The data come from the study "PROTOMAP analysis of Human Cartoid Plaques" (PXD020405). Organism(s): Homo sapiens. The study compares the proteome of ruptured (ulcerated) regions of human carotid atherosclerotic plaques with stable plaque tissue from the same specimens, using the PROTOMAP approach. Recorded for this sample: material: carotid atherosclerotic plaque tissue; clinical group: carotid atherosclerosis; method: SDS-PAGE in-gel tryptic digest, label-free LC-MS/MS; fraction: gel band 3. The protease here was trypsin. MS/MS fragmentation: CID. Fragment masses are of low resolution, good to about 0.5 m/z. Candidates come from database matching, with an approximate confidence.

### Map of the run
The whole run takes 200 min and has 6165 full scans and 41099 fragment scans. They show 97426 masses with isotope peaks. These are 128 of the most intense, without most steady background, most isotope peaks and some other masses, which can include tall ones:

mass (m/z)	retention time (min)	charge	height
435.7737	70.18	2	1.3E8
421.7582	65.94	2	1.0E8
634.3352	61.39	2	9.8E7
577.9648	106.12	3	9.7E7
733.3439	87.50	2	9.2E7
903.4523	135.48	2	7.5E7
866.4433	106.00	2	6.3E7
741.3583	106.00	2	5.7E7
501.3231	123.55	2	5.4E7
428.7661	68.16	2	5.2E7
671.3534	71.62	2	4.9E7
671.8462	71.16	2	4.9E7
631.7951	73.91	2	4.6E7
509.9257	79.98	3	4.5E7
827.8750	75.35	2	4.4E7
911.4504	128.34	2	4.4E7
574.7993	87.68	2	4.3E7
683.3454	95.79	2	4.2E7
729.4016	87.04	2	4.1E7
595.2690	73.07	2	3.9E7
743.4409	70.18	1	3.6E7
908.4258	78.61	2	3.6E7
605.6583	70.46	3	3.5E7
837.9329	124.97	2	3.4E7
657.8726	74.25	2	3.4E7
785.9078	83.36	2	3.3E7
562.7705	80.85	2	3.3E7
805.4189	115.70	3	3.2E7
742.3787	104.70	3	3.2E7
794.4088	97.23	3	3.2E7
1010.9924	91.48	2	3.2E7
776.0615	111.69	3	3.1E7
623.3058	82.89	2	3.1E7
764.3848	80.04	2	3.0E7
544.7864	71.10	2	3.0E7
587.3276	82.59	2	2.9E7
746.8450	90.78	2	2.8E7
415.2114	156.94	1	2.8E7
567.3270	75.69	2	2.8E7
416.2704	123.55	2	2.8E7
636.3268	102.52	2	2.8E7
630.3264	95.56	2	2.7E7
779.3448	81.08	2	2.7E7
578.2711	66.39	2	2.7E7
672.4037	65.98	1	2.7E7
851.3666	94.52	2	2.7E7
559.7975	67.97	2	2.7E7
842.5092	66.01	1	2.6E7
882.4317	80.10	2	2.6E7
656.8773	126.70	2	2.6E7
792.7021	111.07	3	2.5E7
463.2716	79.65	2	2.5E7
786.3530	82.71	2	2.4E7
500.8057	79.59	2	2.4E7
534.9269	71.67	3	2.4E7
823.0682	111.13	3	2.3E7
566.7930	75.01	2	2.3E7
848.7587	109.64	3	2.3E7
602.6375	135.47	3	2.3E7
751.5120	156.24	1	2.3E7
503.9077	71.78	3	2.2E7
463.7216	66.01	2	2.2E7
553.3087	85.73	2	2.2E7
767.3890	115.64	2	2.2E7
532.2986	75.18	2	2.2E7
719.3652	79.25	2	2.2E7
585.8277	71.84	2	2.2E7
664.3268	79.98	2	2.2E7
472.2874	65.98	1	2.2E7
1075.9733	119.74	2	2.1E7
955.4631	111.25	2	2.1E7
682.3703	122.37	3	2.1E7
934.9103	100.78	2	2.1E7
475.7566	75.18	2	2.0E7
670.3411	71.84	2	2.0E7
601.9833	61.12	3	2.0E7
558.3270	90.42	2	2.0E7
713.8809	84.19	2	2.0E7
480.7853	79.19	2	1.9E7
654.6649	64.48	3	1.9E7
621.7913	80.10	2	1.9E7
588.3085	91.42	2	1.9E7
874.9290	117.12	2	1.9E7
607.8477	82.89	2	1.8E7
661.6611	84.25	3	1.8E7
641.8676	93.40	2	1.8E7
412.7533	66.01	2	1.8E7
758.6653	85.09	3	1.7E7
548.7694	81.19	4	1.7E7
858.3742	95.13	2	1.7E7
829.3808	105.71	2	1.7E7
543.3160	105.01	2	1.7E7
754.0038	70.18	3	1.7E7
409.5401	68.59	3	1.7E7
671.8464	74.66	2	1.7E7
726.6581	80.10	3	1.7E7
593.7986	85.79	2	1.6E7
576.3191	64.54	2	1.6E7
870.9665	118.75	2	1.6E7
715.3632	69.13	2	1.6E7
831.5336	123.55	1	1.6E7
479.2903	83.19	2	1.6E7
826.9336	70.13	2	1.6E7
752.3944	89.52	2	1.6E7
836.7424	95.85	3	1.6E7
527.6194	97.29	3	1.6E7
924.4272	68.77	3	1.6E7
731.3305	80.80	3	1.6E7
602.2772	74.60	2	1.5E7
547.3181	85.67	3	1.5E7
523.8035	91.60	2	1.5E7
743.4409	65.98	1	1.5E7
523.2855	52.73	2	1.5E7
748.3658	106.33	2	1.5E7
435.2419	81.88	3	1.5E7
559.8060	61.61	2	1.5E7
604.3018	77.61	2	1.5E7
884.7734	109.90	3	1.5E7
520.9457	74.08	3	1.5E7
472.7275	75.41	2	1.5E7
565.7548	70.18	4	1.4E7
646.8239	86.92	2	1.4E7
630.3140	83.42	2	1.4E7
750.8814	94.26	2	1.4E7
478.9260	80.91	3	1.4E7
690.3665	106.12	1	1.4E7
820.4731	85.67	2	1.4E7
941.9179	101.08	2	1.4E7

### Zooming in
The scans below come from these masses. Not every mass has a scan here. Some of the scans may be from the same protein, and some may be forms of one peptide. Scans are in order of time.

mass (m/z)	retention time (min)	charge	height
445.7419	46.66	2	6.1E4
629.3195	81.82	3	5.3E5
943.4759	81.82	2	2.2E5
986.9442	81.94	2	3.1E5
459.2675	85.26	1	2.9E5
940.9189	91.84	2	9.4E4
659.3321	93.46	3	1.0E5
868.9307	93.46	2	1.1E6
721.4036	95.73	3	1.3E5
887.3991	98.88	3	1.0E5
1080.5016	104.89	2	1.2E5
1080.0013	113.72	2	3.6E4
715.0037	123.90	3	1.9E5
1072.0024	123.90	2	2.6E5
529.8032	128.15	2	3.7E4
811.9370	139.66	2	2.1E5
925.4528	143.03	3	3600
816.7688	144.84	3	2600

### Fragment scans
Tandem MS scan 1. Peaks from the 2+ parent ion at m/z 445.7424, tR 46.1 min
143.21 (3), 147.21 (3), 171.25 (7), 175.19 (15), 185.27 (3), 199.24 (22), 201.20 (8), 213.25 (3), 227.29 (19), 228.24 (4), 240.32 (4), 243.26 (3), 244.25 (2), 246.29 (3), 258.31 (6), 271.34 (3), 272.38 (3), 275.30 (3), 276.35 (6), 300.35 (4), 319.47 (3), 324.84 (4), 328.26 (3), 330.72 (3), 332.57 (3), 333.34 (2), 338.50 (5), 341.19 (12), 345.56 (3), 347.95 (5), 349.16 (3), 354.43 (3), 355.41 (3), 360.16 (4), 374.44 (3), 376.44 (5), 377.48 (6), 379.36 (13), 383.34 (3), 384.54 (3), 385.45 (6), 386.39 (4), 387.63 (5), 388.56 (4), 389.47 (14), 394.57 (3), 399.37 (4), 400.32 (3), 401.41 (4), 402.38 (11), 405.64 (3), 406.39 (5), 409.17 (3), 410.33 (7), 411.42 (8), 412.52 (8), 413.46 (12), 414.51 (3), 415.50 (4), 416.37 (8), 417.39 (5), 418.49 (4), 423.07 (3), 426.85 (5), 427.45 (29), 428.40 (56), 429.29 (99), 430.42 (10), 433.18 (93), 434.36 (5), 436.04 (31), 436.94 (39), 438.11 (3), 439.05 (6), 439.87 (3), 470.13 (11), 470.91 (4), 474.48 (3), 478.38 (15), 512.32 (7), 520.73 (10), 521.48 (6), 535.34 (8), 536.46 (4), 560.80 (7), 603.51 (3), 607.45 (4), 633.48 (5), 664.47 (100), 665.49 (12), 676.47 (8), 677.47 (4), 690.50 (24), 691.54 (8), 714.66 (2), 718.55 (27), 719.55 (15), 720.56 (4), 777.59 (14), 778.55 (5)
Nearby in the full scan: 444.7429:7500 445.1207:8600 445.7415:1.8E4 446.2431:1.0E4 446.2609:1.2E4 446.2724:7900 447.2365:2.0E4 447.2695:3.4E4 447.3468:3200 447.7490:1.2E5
Proposed sequence: ILGEVGM(ox)R
Match probability: 99%
Source protein: Peroxidasin homolog (PXDN, Q92626)
Peak annotations:
175.19,y1
199.24,a2
227.29,b2
379.36,y3
389.47,y7^2
413.46,b4
414.51,b4 13C
436.94,precursor-18^2
478.38,y4
607.45,y5
664.47,y6
665.49,y6 13C
777.59,y7
778.55,y7 13C

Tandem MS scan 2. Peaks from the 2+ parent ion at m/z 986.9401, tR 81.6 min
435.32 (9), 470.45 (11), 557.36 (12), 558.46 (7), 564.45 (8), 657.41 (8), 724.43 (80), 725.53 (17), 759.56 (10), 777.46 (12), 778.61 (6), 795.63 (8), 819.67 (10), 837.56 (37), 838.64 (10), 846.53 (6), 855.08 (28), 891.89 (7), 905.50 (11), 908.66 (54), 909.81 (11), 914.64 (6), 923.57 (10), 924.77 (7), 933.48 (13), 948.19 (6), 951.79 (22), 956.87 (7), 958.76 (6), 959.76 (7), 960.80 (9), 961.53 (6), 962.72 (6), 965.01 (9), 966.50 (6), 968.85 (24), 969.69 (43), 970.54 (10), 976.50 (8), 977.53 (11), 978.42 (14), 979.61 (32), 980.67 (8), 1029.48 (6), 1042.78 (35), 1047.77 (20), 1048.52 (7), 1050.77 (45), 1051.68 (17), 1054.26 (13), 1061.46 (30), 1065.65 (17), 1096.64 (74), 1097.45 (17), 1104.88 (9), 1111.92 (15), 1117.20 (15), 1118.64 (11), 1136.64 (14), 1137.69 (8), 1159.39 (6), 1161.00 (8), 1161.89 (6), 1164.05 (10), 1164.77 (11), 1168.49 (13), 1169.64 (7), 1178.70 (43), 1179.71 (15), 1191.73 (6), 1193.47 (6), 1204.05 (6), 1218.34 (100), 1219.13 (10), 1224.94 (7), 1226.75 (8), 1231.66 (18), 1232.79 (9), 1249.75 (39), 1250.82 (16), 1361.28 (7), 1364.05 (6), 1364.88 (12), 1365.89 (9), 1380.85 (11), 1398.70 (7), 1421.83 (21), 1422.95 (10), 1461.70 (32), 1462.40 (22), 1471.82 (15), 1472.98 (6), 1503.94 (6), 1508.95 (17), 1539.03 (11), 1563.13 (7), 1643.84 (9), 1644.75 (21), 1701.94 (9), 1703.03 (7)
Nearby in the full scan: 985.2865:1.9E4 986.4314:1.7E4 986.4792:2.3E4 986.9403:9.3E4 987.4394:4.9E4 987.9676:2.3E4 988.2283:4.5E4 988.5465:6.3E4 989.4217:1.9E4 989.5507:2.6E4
Proposed sequence: TYAESGN(deam)AQAAAIC(cam)EYPR
Match probability: 55%
Competing matches: TYAESGNAQ(deam)AAAIC(cam)EYPR (confidence 20%)
Source protein: Peroxidasin homolog (PXDN, Q92626), if the peptide is right
Peak annotations (best match):
435.32,y3
564.45,y4
724.43,y5 or b7
777.46,b8-18
778.61,b8-18 13C
819.67,y15^2
837.56,y6
838.64,y6 13C
855.08,y16^2
905.50,b9-18
908.66,y7
909.81,y7 13C
923.57,b9
924.77,b9 13C
961.53,y8-18
962.72,y8-17
966.50,a10
976.50,b10-18
977.53,b10-17
979.61,y8
980.67,y8 13C
1050.77,y9
1051.68,y9 13C
1065.65,b11
1118.64,b12-18
1136.64,b12
1137.69,b12 13C
1178.70,y10
1179.71,y10 13C
1231.66,b13-18 or y11-18
1249.75,y11
1250.82,y11 13C
1364.88,y12
1365.89,y12 13C
1421.83,y13
1422.95,y13 13C
1508.95,y14
1701.94,b16
1703.03,b16 13C

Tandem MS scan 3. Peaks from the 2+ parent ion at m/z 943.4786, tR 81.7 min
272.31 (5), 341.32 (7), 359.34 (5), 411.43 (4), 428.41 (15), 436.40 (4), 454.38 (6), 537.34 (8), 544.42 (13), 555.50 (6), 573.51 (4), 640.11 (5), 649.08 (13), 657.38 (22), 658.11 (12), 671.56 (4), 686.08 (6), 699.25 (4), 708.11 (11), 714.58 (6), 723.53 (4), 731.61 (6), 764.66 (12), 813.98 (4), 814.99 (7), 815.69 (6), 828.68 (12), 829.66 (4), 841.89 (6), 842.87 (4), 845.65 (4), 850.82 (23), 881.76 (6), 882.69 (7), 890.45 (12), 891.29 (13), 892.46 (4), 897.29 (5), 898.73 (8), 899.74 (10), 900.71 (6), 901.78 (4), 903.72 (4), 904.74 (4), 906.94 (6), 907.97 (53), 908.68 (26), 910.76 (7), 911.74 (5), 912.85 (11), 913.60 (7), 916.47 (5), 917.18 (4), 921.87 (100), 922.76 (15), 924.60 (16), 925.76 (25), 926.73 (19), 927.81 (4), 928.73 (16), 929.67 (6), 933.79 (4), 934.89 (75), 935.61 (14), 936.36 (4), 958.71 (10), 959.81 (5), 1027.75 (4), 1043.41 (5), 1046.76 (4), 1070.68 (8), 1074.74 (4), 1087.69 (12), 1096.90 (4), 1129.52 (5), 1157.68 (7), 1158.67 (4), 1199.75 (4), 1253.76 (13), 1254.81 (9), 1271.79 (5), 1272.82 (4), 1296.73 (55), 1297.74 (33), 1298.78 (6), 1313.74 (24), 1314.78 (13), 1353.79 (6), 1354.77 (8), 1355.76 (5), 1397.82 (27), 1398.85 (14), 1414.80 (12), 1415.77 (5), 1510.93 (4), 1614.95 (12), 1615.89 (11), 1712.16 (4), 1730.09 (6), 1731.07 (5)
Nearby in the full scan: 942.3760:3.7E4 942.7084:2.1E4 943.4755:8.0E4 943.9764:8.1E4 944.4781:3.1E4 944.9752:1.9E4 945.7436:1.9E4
Proposed sequence: SVATITPEELNC(pam)ERPR
Match probability: 70%
Source protein: Peroxidasin homolog (PXDN, Q92626), if the peptide is right
Peak annotations:
272.31,y2
341.32,b4-18
359.34,b4
411.43,y3-17
428.41,y3
454.38,b5-18
544.42,y8^2
555.50,b6-18
573.51,b6
657.38,y10^2
708.11,y11^2
731.61,y5
764.66,y12^2
814.99,y13^2
845.65,y6
850.82,y14^2
891.29,y15-18^2
934.89,precursor-18^2
958.71,y7
959.81,y7 13C
1070.68,y8-17
1087.69,y8
1199.75,y9-17
1296.73,y10-17
1297.74,y10-17 13C
1313.74,y10
1314.78,y10 13C
1397.82,y11-17
1398.85,y11-17 13C
1414.80,y11
1415.77,y11 13C
1510.93,y12-17
1614.95,b14
1615.89,b14 13C

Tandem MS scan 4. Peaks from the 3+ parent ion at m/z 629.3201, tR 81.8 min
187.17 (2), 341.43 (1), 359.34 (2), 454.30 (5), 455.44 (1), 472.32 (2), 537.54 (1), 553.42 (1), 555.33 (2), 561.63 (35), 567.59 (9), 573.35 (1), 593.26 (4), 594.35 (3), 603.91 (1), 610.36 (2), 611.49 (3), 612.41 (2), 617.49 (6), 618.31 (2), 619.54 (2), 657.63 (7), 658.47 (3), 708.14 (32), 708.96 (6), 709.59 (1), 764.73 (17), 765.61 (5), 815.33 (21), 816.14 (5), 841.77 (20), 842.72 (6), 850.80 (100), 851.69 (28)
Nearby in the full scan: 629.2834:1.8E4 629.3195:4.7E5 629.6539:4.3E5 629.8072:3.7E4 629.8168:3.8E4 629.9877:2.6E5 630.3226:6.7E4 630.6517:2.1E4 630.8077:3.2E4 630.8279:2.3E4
Proposed sequence: SVATITPE(me)ELNC(cam)ERPR
Match probability: 15%
Competing matches: SVATITPEELNC(cam)E(me)RPR (confidence 10%); SVATITPEELNC(cam)ER(me)PR (confidence 5%); SVATITPEE(me)LNC(cam)ERPR (confidence 5%)
Source protein: Peroxidasin homolog (PXDN, Q92626), if the peptide is right
Peak annotations (best match):
454.30,b5-18
455.44,b5-18 13C
567.59,y14^3
657.63,y10^2
708.14,y11^2
764.73,y12^2
815.33,y13^2
841.77,y14-18^2 or y14-17^2
850.80,y14^2

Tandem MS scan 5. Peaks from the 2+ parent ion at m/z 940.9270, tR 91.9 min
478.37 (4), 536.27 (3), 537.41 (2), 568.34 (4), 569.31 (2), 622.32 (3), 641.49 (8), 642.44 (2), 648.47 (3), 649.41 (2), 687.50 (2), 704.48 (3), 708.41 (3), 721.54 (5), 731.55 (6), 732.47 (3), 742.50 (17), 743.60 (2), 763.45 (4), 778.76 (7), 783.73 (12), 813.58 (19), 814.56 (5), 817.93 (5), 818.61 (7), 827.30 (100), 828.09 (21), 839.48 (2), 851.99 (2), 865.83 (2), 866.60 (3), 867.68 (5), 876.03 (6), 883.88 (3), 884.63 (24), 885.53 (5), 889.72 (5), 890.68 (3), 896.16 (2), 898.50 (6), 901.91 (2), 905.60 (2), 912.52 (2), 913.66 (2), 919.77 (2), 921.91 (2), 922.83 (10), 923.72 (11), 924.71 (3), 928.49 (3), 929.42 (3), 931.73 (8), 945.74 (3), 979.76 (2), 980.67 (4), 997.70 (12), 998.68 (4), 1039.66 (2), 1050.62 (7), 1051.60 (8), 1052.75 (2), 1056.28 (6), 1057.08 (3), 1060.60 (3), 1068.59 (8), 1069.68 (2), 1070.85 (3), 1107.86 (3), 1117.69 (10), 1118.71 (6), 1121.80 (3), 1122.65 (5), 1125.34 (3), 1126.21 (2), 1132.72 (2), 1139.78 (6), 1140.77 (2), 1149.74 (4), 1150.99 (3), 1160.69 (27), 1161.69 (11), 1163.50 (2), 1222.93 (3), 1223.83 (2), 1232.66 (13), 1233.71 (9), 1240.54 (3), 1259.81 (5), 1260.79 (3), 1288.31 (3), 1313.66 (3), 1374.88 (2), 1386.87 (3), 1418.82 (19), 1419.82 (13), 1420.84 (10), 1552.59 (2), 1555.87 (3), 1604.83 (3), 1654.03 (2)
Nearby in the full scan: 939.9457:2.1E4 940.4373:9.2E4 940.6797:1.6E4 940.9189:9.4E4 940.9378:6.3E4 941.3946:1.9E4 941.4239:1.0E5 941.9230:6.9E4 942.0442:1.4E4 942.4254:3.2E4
Proposed sequence: LN(deam)PHWDGDTIYYETR
Match probability: 35%
Source protein: Peroxidasin homolog (PXDN, Q92626), if the peptide is right
Peak annotations:
568.34,y4
731.55,y5
732.47,y5 13C
827.30,y13^2
884.63,y14^2
945.74,y7
1060.60,y8
1117.69,y9
1118.71,y9 13C
1132.72,b10-18
1232.66,y10
1233.71,y10 13C
1313.66,b11
1418.82,y11
1419.82,y11 13C
1555.87,y12

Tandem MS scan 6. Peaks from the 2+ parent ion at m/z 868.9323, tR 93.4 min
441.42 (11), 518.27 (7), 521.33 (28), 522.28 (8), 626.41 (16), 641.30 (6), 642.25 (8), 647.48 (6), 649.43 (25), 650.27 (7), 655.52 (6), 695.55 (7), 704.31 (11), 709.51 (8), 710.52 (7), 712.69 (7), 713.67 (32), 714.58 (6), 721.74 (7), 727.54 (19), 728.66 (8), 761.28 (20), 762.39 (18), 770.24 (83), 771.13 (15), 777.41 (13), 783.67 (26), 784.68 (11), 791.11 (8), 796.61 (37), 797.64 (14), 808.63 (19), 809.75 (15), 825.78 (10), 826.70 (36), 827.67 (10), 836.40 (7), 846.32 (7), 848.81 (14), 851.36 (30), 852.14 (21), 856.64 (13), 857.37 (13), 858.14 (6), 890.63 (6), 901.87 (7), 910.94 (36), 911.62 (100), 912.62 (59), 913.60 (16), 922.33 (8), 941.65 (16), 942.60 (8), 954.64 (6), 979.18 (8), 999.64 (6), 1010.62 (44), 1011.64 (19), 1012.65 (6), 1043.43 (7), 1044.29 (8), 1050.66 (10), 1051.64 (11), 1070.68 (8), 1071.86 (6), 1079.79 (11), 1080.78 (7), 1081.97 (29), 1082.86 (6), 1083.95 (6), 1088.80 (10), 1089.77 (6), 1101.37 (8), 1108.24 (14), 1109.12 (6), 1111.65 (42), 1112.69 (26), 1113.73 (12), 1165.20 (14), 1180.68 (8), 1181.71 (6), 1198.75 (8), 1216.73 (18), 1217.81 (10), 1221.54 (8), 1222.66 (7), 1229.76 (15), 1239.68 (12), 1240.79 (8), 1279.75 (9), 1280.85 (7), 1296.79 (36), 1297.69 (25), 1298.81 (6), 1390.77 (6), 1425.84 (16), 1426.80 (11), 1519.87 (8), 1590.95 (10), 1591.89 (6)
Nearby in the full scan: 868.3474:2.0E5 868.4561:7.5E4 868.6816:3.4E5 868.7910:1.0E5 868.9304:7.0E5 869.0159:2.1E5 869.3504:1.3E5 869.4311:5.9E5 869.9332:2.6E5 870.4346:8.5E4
Proposed sequence: VVIEGQTVDFQC(pam)EAK
Match probability: 90%
Source protein: Peroxidasin homolog (PXDN, Q92626)
Peak annotations:
441.42,b4
521.33,y4
522.28,y4 13C
626.41,b6
649.43,y5
650.27,y5 13C
709.51,b7-18
713.67,y12^2
727.54,b7
728.66,b7 13C
770.24,y13^2
796.61,y6
797.64,y6 13C
808.63,b8-18
826.70,b8
827.67,b8 13C
911.62,y7
912.62,y7 13C
941.65,b9
942.60,b9 13C
1010.62,y8
1011.64,y8 13C
1070.68,b10-18
1071.86,b10-18 13C
1088.80,b10
1089.77,b10 13C
1111.65,y9
1112.69,y9 13C
1198.75,b11-18
1216.73,b11
1217.81,b11 13C
1239.68,y10
1240.79,y10 13C
1279.75,y11-17
1280.85,y11-17 13C
1296.79,y11
1297.69,y11 13C
1390.77,b12
1425.84,y12
1426.80,y12 13C
1519.87,b13
1590.95,b14
1591.89,b14 13C

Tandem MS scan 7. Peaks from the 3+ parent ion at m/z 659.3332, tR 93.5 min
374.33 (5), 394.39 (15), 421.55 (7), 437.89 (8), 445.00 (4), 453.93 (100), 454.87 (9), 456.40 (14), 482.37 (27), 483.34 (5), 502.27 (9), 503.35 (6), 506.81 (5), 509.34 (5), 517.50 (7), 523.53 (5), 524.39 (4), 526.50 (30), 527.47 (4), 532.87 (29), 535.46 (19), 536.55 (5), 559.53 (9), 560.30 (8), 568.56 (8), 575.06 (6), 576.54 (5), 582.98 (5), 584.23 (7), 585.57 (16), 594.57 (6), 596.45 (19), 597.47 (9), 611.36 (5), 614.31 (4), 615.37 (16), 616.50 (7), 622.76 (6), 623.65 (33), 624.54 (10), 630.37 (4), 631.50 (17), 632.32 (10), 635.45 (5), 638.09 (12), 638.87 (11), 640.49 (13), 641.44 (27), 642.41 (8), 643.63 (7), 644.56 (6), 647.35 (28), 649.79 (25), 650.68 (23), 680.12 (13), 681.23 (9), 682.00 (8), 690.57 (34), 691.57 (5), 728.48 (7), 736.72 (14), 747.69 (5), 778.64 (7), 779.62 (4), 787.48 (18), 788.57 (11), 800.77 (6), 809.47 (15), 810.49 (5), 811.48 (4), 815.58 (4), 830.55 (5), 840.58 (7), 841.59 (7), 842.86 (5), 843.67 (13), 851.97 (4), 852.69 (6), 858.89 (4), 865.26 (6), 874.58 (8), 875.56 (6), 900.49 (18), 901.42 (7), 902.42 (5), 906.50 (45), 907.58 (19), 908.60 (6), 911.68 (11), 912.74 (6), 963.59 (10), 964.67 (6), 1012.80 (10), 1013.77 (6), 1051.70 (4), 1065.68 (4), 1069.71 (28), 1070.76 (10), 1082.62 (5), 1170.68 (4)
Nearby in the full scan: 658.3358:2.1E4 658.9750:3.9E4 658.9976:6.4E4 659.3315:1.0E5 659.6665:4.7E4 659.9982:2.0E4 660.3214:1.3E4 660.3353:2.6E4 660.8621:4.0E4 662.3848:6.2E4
Proposed sequence: SGKPLLPFATGPPTEC(cam)M(ox)R selected as M+1
Match probability: 95%
Source protein: Peroxidasin homolog (PXDN, Q92626)
Peak annotations:
453.93,y7^2
456.40,b9^2
482.37,y3
526.50,b11-18^2
532.87,y9^2
535.46,b11^2
559.53,y10-18^2
596.45,b6
597.47,b6 13C
611.36,y4
623.65,b13-18^2
690.57,y12^2
809.47,y6
810.49,y6 13C
840.58,b8
851.97,y15^2
906.50,y7
907.58,y7 13C
911.68,b9
912.74,b9 13C
963.59,y8
964.67,y8 13C
1012.80,b10
1013.77,b10 13C
1051.70,b11-18
1069.71,b11
1070.76,b11 13C

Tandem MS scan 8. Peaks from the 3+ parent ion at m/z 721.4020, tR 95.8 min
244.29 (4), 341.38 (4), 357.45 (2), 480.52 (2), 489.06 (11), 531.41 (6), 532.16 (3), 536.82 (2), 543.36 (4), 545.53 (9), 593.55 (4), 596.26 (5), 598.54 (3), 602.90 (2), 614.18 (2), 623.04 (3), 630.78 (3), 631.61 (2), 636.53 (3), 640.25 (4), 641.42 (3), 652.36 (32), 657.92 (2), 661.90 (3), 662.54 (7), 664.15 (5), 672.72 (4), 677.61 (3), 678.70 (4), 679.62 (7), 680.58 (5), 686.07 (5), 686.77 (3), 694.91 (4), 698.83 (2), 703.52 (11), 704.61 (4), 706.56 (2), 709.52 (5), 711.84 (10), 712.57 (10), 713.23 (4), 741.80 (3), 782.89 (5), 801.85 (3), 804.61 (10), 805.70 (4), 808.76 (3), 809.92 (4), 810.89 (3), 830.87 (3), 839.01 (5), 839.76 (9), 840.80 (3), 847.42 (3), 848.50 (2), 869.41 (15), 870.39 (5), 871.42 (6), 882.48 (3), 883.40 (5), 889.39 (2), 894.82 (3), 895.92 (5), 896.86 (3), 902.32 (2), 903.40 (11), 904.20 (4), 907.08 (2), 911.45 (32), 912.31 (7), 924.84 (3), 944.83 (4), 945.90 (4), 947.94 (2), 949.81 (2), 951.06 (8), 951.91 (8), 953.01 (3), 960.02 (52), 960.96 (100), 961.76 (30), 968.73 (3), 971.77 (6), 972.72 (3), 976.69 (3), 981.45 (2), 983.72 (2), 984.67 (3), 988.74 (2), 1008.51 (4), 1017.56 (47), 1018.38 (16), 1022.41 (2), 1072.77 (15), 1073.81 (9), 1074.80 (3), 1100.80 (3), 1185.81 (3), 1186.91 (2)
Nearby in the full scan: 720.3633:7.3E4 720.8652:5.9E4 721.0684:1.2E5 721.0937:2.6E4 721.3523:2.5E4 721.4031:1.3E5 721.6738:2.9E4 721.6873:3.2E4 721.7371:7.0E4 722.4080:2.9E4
Proposed sequence: KIVGAEIQ(deam)HITYQHWLPK
Match probability: 90%
Source protein: Peroxidasin homolog (PXDN, Q92626)
Peak annotations:
244.29,y2
489.06,b9^2 or b13-18^3
543.36,y4
545.53,b10^2
903.40,b15^2
911.45,y15^2
951.91,y16-18^2 or b16-17^2
960.02,b16^2
960.96,y16^2
1017.56,y17^2

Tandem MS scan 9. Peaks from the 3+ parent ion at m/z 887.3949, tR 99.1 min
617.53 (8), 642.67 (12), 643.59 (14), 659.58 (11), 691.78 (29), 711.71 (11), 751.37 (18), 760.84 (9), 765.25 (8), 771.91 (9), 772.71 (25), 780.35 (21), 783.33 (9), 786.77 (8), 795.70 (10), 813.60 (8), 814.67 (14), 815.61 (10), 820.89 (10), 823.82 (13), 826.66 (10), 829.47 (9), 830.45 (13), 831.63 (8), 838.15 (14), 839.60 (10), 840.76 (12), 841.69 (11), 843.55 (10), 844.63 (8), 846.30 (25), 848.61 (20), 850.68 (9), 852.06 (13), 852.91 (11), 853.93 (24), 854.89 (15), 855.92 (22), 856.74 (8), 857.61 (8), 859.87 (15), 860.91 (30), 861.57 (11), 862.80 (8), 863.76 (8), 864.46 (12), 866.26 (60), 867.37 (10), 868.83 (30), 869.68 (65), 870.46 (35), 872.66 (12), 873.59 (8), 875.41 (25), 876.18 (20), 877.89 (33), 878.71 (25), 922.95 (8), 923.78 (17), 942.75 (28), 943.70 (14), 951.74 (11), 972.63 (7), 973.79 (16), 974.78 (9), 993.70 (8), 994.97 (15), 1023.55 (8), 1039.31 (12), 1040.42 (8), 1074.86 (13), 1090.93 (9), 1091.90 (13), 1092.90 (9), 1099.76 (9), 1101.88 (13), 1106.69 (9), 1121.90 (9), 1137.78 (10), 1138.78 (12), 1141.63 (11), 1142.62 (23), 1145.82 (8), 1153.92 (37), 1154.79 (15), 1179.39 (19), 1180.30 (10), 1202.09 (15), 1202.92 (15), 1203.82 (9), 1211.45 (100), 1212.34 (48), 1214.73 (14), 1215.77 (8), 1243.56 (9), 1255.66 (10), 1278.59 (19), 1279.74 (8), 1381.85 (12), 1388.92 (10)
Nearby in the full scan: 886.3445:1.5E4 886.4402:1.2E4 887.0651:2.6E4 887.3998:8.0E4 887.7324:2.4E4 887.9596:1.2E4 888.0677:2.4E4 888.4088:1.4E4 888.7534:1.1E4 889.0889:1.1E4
Proposed sequence: THDGTC(cam)N(deam)NLQHPM(ox)WGASLTAFER
Match probability: 30%
Competing matches: THDGTC(cam)NN(deam)LQHPM(ox)WGASLTAFER (confidence 20%); THDGTC(cam)NNLQ(deam)HPM(ox)WGASLTAFER (confidence 15%); THDGTC(cam)N(deam)NLQHP(ox)MWGASLTAFER (confidence 5%)
Source protein: Peroxidasin homolog (PXDN, Q92626), if the peptide is right
Peak annotations (best match):
994.97,y17^2
1153.92,y20^2
1211.45,y21^2
1243.56,b22^2

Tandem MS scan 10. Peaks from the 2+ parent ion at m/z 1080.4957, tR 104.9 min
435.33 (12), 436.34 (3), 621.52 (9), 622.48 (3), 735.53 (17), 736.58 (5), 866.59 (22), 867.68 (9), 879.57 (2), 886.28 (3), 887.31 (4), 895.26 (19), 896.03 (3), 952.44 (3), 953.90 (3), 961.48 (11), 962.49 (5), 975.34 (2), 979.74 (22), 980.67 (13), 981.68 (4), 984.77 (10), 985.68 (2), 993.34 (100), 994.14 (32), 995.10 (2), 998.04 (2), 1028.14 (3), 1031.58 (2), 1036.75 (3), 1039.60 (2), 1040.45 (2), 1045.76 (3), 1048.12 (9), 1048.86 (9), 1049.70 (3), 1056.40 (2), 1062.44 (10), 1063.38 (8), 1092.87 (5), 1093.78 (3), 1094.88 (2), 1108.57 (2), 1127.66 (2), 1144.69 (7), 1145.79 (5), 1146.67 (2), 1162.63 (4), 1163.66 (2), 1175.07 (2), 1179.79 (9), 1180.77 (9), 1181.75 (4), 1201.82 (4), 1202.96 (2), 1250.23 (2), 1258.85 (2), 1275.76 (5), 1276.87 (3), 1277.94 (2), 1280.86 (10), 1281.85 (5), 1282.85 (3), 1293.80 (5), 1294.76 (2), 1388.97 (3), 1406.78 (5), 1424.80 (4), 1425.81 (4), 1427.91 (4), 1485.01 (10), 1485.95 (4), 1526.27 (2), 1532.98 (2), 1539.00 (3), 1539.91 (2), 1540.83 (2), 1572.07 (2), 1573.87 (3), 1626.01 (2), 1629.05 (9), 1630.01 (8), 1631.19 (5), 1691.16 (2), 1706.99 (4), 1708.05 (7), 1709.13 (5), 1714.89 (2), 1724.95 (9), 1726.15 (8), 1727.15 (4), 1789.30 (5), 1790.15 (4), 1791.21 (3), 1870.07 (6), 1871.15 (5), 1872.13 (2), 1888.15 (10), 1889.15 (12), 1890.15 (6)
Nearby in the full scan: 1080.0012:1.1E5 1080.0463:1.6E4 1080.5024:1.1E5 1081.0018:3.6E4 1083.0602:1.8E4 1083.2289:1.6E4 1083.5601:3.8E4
Proposed sequence: SSPVC(cam)GSGM(ox)TSLLMNSVYPR selected as M+1
Match probability: 90%
Source protein: Peroxidasin homolog (PXDN, Q92626)
Peak annotations:
435.33,y3
436.34,y3 13C
621.52,y5
622.48,y5 13C
735.53,y6
736.58,y6 13C
866.59,y7
867.68,y7 13C
879.57,b9
895.26,y16^2
979.74,y8
993.34,y18^2
1092.87,y9
1093.78,y9 13C
1179.79,y10
1180.77,b12
1181.75,b12 13C
1275.76,b13-18
1276.87,b13-18 13C
1280.86,y11
1281.85,y11 13C
1293.80,b13
1294.76,b13 13C
1406.78,b14-18
1424.80,b14
1425.81,b14 13C
1427.91,y12
1485.01,y13
1485.95,y13 13C
1539.00,b15
1539.91,b15 13C
1572.07,y14
1626.01,b16
1629.05,y15
1630.01,y15 13C
1706.99,b17-18
1708.05,b17-17
1709.13,b17-17 13C
1724.95,b17
1726.15,b17 13C
1888.15,y17 or b18

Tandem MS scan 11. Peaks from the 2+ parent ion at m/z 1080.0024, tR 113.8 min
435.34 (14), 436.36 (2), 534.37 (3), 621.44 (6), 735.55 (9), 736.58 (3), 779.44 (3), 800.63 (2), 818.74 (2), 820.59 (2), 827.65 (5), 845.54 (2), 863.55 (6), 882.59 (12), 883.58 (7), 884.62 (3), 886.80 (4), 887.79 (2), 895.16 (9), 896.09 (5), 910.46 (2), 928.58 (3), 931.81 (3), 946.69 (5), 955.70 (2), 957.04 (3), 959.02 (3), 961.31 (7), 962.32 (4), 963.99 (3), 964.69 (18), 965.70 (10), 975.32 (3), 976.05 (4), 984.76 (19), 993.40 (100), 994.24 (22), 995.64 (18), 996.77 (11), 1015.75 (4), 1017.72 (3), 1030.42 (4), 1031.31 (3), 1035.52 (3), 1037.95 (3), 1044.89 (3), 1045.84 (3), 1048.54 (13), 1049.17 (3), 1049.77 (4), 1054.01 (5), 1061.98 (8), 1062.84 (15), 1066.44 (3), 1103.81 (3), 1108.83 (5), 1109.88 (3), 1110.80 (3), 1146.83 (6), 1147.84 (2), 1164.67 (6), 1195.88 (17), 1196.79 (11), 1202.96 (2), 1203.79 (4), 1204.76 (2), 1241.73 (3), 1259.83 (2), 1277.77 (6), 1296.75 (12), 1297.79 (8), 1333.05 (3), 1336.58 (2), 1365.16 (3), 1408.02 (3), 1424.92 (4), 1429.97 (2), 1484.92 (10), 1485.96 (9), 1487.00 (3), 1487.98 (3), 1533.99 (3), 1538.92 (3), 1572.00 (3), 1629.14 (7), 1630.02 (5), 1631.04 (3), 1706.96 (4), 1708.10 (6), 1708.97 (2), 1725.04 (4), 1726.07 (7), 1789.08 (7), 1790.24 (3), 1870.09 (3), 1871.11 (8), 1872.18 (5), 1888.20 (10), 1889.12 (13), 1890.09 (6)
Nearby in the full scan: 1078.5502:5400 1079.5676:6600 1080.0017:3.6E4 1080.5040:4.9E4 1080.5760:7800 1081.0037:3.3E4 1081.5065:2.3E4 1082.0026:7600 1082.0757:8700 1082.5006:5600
Proposed sequence: SSPVC(cam)GSGMTSLLM(ox)NSVYPR
Match probability: 99%
Source protein: Peroxidasin homolog (PXDN, Q92626)
Peak annotations:
435.34,y3
436.36,y3 13C
534.37,y4
621.44,y5
735.55,y6
736.58,y6 13C
845.54,b9-18
863.55,b9
882.59,y7
883.58,y7 13C
895.16,y16^2
946.69,b10-18
964.69,b10
965.70,b10 13C
993.40,y18^2
995.64,y8
996.77,y8 13C
1108.83,y9
1109.88,y9 13C
1164.67,b12
1195.88,y10
1196.79,y10 13C
1259.83,b13-18
1277.77,b13
1296.75,y11
1297.79,y11 13C
1424.92,b14
1484.92,y13
1485.96,y13 13C
1538.92,b15
1572.00,y14
1706.96,b17-18
1725.04,b17
1789.08,y16
1790.24,y16 13C
1888.20,y17 or b18

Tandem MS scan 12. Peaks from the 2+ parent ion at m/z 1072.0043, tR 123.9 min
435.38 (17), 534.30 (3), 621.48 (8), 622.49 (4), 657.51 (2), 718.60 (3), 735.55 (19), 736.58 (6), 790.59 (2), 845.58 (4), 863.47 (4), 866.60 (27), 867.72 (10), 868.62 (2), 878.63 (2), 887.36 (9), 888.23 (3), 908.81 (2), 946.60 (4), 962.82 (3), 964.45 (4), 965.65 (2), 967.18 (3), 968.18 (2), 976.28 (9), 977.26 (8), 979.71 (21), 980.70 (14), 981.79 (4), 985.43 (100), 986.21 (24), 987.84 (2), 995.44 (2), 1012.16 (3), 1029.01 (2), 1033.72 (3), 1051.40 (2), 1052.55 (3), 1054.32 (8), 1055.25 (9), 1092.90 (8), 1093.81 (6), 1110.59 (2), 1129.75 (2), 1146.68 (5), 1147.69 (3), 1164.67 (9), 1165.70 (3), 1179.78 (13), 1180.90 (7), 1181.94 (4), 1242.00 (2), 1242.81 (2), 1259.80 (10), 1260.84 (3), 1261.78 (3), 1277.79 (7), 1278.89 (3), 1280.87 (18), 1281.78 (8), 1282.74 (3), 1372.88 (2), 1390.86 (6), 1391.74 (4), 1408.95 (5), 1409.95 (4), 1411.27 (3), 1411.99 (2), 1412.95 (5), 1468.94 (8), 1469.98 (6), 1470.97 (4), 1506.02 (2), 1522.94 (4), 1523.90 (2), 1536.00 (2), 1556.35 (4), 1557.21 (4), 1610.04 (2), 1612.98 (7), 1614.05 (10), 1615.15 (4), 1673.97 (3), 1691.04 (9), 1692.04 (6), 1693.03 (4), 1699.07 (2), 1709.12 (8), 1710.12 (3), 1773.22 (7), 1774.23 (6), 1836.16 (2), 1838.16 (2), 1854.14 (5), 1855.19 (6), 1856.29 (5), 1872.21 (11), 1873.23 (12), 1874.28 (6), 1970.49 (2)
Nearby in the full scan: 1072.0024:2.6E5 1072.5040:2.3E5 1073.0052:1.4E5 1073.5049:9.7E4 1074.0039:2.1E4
Relative to scan 11, the neutral mass is about 16.00 Da lighter. Shared peaks include scan 11's b9, b10, b12, b13, y3, y5 and y6. Moved by the same mass: that scan's b14 to 1408.95, b15 to 1522.94, b17 to 1709.12, y7 to 866.60, y8 to 979.71.
Proposed sequence: SSPVC(cam)GSGMTSLLMNSVYPR
Match probability: 99%
Source protein: Peroxidasin homolog (PXDN, Q92626)
Peak annotations:
435.38,y3
621.48,y5
622.49,y5 13C
657.51,b7-18
718.60,y6-17
735.55,y6
736.58,y6 13C
845.58,b9-18
863.47,b9
866.60,y7
867.72,y7 13C
887.36,y16^2
946.60,b10-18
964.45,b10
976.28,y18-18^2
979.71,y8
980.70,y8 13C
985.43,y18^2
1033.72,b11-18
1092.90,y9
1093.81,y9 13C
1146.68,b12-18
1147.69,b12-18 13C
1164.67,b12
1165.70,b12 13C
1179.78,y10
1180.90,y10 13C
1259.80,b13-18
1260.84,b13-18 13C
1277.79,b13
1278.89,b13 13C
1280.87,y11
1281.78,y11 13C
1390.86,b14-18
1391.74,b14-18 13C
1408.95,b14
1409.95,b14 13C
1411.99,y12
1468.94,y13
1469.98,y13 13C
1522.94,b15
1523.90,b15 13C
1612.98,y15
1691.04,b17-18
1709.12,b17
1710.12,b17 13C
1872.21,y17
1873.23,y17 13C

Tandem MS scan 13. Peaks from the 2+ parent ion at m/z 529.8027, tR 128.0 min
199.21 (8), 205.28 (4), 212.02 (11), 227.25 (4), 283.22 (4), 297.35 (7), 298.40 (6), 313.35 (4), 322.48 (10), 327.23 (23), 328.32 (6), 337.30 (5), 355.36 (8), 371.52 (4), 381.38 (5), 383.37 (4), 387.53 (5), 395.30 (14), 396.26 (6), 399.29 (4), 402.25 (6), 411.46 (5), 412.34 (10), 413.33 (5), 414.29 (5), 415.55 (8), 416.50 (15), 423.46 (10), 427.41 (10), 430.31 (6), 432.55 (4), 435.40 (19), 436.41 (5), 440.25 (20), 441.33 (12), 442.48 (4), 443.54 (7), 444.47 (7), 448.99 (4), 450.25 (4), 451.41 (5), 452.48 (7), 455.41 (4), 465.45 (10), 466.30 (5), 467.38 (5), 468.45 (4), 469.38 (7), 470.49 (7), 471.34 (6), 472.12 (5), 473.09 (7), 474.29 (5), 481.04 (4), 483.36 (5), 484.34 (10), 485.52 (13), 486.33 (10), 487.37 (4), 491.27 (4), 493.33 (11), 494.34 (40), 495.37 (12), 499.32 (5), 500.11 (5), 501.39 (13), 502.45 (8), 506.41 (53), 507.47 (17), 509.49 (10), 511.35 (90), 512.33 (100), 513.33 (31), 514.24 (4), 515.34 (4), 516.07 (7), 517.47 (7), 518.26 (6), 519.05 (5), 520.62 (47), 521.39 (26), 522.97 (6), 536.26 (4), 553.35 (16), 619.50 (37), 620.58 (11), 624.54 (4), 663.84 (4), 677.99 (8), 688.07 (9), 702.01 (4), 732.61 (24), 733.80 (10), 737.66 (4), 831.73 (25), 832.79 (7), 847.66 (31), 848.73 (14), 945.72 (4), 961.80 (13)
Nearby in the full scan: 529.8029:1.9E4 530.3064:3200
Proposed sequence: PNDLLALFR
Match probability: 99%
Source protein: Peroxidasin homolog (PXDN, Q92626)
Peak annotations:
327.23,b3
412.34,a4
435.40,y3
436.41,y3 13C
440.25,b4
506.41,y4
507.47,y4 13C
520.62,precursor-18^2
553.35,b5
619.50,y5
620.58,y5 13C
624.54,b6
732.61,y6
733.80,y6 13C
737.66,b7
847.66,y7
848.73,y7 13C

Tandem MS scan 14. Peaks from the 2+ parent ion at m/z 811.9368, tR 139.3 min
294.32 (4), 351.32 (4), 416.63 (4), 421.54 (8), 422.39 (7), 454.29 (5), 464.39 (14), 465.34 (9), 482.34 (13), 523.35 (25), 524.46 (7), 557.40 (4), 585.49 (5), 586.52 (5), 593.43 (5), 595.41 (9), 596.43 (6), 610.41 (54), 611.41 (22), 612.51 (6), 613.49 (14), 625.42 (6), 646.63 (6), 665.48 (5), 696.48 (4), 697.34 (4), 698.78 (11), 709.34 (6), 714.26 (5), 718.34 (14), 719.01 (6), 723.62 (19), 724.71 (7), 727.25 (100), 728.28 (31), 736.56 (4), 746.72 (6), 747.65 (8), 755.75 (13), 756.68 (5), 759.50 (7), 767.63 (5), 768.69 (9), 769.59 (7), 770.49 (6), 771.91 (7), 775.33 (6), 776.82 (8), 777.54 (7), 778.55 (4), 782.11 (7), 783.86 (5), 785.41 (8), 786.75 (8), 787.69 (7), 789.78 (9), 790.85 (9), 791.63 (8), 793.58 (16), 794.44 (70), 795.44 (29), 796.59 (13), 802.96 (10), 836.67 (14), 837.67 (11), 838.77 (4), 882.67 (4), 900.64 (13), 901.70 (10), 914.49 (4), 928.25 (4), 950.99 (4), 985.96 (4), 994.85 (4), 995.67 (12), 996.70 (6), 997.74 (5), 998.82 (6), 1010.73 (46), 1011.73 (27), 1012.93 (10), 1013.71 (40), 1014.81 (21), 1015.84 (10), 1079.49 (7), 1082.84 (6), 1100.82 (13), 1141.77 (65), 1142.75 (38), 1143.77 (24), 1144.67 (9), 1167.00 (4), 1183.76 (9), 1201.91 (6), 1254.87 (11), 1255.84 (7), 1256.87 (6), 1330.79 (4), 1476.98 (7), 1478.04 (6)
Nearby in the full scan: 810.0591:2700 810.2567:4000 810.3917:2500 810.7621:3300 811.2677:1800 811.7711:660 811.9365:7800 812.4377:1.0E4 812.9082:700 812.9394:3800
Proposed sequence: LGPTLMC(pam)LLSTQFK
Match probability: 90%
Source protein: Peroxidasin homolog (PXDN, Q92626)
Peak annotations:
294.32,y2
351.32,b4-18
422.39,y3
464.39,b5-18
482.34,b5
523.35,y4
524.46,y4 13C
585.49,a6
593.43,y5-17
595.41,b6-18
610.41,y5
611.41,y5 13C
613.49,b6
723.62,y6
724.71,y6 13C
727.25,y12^2
755.75,y13^2
759.50,a7
802.96,precursor-18^2
836.67,y7
882.67,b8-18
900.64,b8
901.70,b8 13C
995.67,b9-18
996.70,b9-18 13C
1010.73,y8
1011.73,y8 13C
1013.71,b9
1014.81,b9 13C
1100.82,b10
1141.77,y9
1142.75,y9 13C
1183.76,b11-18
1201.91,b11
1254.87,y10
1255.84,y10 13C
1476.98,b13
1478.04,b13 13C

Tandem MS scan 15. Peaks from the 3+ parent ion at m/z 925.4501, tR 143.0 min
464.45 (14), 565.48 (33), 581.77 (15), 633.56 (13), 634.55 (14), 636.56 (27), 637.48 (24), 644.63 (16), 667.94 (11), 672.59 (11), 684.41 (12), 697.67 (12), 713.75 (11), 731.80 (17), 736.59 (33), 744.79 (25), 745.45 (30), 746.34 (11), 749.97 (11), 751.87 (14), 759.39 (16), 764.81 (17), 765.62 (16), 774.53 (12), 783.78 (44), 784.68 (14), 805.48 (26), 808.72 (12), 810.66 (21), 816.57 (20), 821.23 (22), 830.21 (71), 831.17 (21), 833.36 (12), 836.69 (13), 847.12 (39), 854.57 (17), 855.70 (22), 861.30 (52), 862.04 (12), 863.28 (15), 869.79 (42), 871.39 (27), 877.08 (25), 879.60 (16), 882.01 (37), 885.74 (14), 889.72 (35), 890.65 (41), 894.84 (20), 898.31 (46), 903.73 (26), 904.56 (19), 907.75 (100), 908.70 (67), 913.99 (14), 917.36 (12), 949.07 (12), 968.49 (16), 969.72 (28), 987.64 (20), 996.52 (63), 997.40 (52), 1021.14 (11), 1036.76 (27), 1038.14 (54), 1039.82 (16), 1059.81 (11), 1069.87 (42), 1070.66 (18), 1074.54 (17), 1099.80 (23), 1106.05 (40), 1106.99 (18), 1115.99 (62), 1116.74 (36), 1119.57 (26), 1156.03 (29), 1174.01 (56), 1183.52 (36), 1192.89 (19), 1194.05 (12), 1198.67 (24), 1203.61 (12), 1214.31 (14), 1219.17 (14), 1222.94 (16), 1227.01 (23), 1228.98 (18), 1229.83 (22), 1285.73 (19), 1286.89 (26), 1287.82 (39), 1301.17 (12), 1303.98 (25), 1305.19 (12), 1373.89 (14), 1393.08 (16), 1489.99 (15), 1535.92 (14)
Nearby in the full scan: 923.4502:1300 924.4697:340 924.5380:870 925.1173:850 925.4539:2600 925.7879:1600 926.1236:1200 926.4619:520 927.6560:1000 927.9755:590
Proposed sequence: TLGEYHGYDPGIN(deam)AGIFNAFATAAFR
Match probability: 55%
Competing matches: TLGEYHGYDPGINAGIFN(deam)AFATAAFR (confidence 30%)
Source protein: Peroxidasin homolog (PXDN, Q92626)
Peak annotations (best match):
464.45,y4
565.48,y5
636.56,y6
736.59,y14^2
745.45,b14^2
783.78,y7
784.68,y7 13C
836.69,y8-18
996.52,b19^2
1036.76,b9
1115.99,y10
1228.98,y11
1303.98,b12
1489.99,b14

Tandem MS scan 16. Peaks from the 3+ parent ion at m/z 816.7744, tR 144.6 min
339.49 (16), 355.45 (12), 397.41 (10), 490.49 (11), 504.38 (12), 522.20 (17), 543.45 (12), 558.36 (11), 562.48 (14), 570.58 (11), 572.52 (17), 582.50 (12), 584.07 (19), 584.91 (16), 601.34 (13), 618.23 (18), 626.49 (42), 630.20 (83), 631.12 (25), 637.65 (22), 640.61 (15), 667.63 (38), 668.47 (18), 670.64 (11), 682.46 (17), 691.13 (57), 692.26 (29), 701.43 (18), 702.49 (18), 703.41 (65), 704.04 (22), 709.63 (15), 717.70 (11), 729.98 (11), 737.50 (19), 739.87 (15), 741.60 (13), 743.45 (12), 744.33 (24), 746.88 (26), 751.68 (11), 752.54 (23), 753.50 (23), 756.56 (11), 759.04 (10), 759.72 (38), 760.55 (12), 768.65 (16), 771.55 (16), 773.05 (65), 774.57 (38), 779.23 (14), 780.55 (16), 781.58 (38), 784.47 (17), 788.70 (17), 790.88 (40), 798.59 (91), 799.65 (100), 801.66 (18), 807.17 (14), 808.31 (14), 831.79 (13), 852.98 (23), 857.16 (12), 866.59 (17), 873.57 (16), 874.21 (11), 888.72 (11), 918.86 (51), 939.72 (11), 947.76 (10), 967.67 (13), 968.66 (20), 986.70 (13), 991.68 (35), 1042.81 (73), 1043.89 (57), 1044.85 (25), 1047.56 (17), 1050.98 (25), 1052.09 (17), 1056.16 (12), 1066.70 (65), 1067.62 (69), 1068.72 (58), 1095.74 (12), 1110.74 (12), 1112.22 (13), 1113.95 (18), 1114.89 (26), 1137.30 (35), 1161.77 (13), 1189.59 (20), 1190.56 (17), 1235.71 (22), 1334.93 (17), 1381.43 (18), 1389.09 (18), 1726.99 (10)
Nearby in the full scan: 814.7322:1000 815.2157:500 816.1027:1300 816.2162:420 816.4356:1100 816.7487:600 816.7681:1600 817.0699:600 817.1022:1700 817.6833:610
Proposed sequence: C(cam)MHLLLEAVPAVAPQTSILDLR(cit)
Match probability: 60%
Competing matches: C(cam)MHLLLEAVPAVAPQ(deam)TSILDLR (confidence 25%)
Source protein: Peroxidasin homolog (PXDN, Q92626)
Peak annotations (best match):
703.41,b13^2
717.70,y6
768.65,b6
807.17,b15-18^2
866.59,b16^2
968.66,b8
1067.62,b9
1068.72,b9 13C
1114.89,y10
1137.30,b21^2
1235.71,b11
1334.93,b12

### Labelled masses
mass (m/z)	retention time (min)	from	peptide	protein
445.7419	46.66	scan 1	ILGEVGM(ox)R	PXDN
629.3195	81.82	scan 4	SVATITPE(me)ELNC(cam)ERPR (only a guess)	PXDN, if the peptide is right
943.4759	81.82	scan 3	SVATITPEELNC(pam)ERPR (uncertain)	PXDN, if the peptide is right
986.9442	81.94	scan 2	TYAESGN(deam)AQAAAIC(cam)EYPR (uncertain)	PXDN, if the peptide is right
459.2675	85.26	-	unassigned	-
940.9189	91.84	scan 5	LN(deam)PHWDGDTIYYETR (only a guess)	PXDN, if the peptide is right
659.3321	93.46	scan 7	SGKPLLPFATGPPTEC(cam)M(ox)R selected as M+1	PXDN
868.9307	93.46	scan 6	VVIEGQTVDFQC(pam)EAK	PXDN
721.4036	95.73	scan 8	KIVGAEIQ(deam)HITYQHWLPK	PXDN
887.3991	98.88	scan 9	THDGTC(cam)N(deam)NLQHPM(ox)WGASLTAFER (only a guess)	PXDN, if the peptide is right
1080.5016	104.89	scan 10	SSPVC(cam)GSGM(ox)TSLLMNSVYPR selected as M+1	PXDN
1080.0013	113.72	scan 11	SSPVC(cam)GSGMTSLLM(ox)NSVYPR	PXDN
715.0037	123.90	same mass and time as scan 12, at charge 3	SSPVC(cam)GSGMTSLLMNSVYPR	PXDN
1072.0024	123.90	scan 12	SSPVC(cam)GSGMTSLLMNSVYPR	PXDN
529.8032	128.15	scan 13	PNDLLALFR	PXDN
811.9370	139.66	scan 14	LGPTLMC(pam)LLSTQFK	PXDN
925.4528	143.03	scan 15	TLGEYHGYDPGIN(deam)AGIFNAFATAAFR (site uncertain)	PXDN
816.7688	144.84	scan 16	C(cam)MHLLLEAVPAVAPQTSILDLR(cit) (site uncertain)	PXDN

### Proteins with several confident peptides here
- Scans 1, 6, 7, 8, 10, 11, 12, 13, 14, 15 and 16: 9 peptides of Peroxidasin homolog (PXDN, Q92626). These scans cover residues 49-70, 443-457, 654-662, 881-900, 944-961, 1020-1071 and 1228-1241 of its 1479 residues. Scans 2, 3, 4, 5 and 9 may belong here too.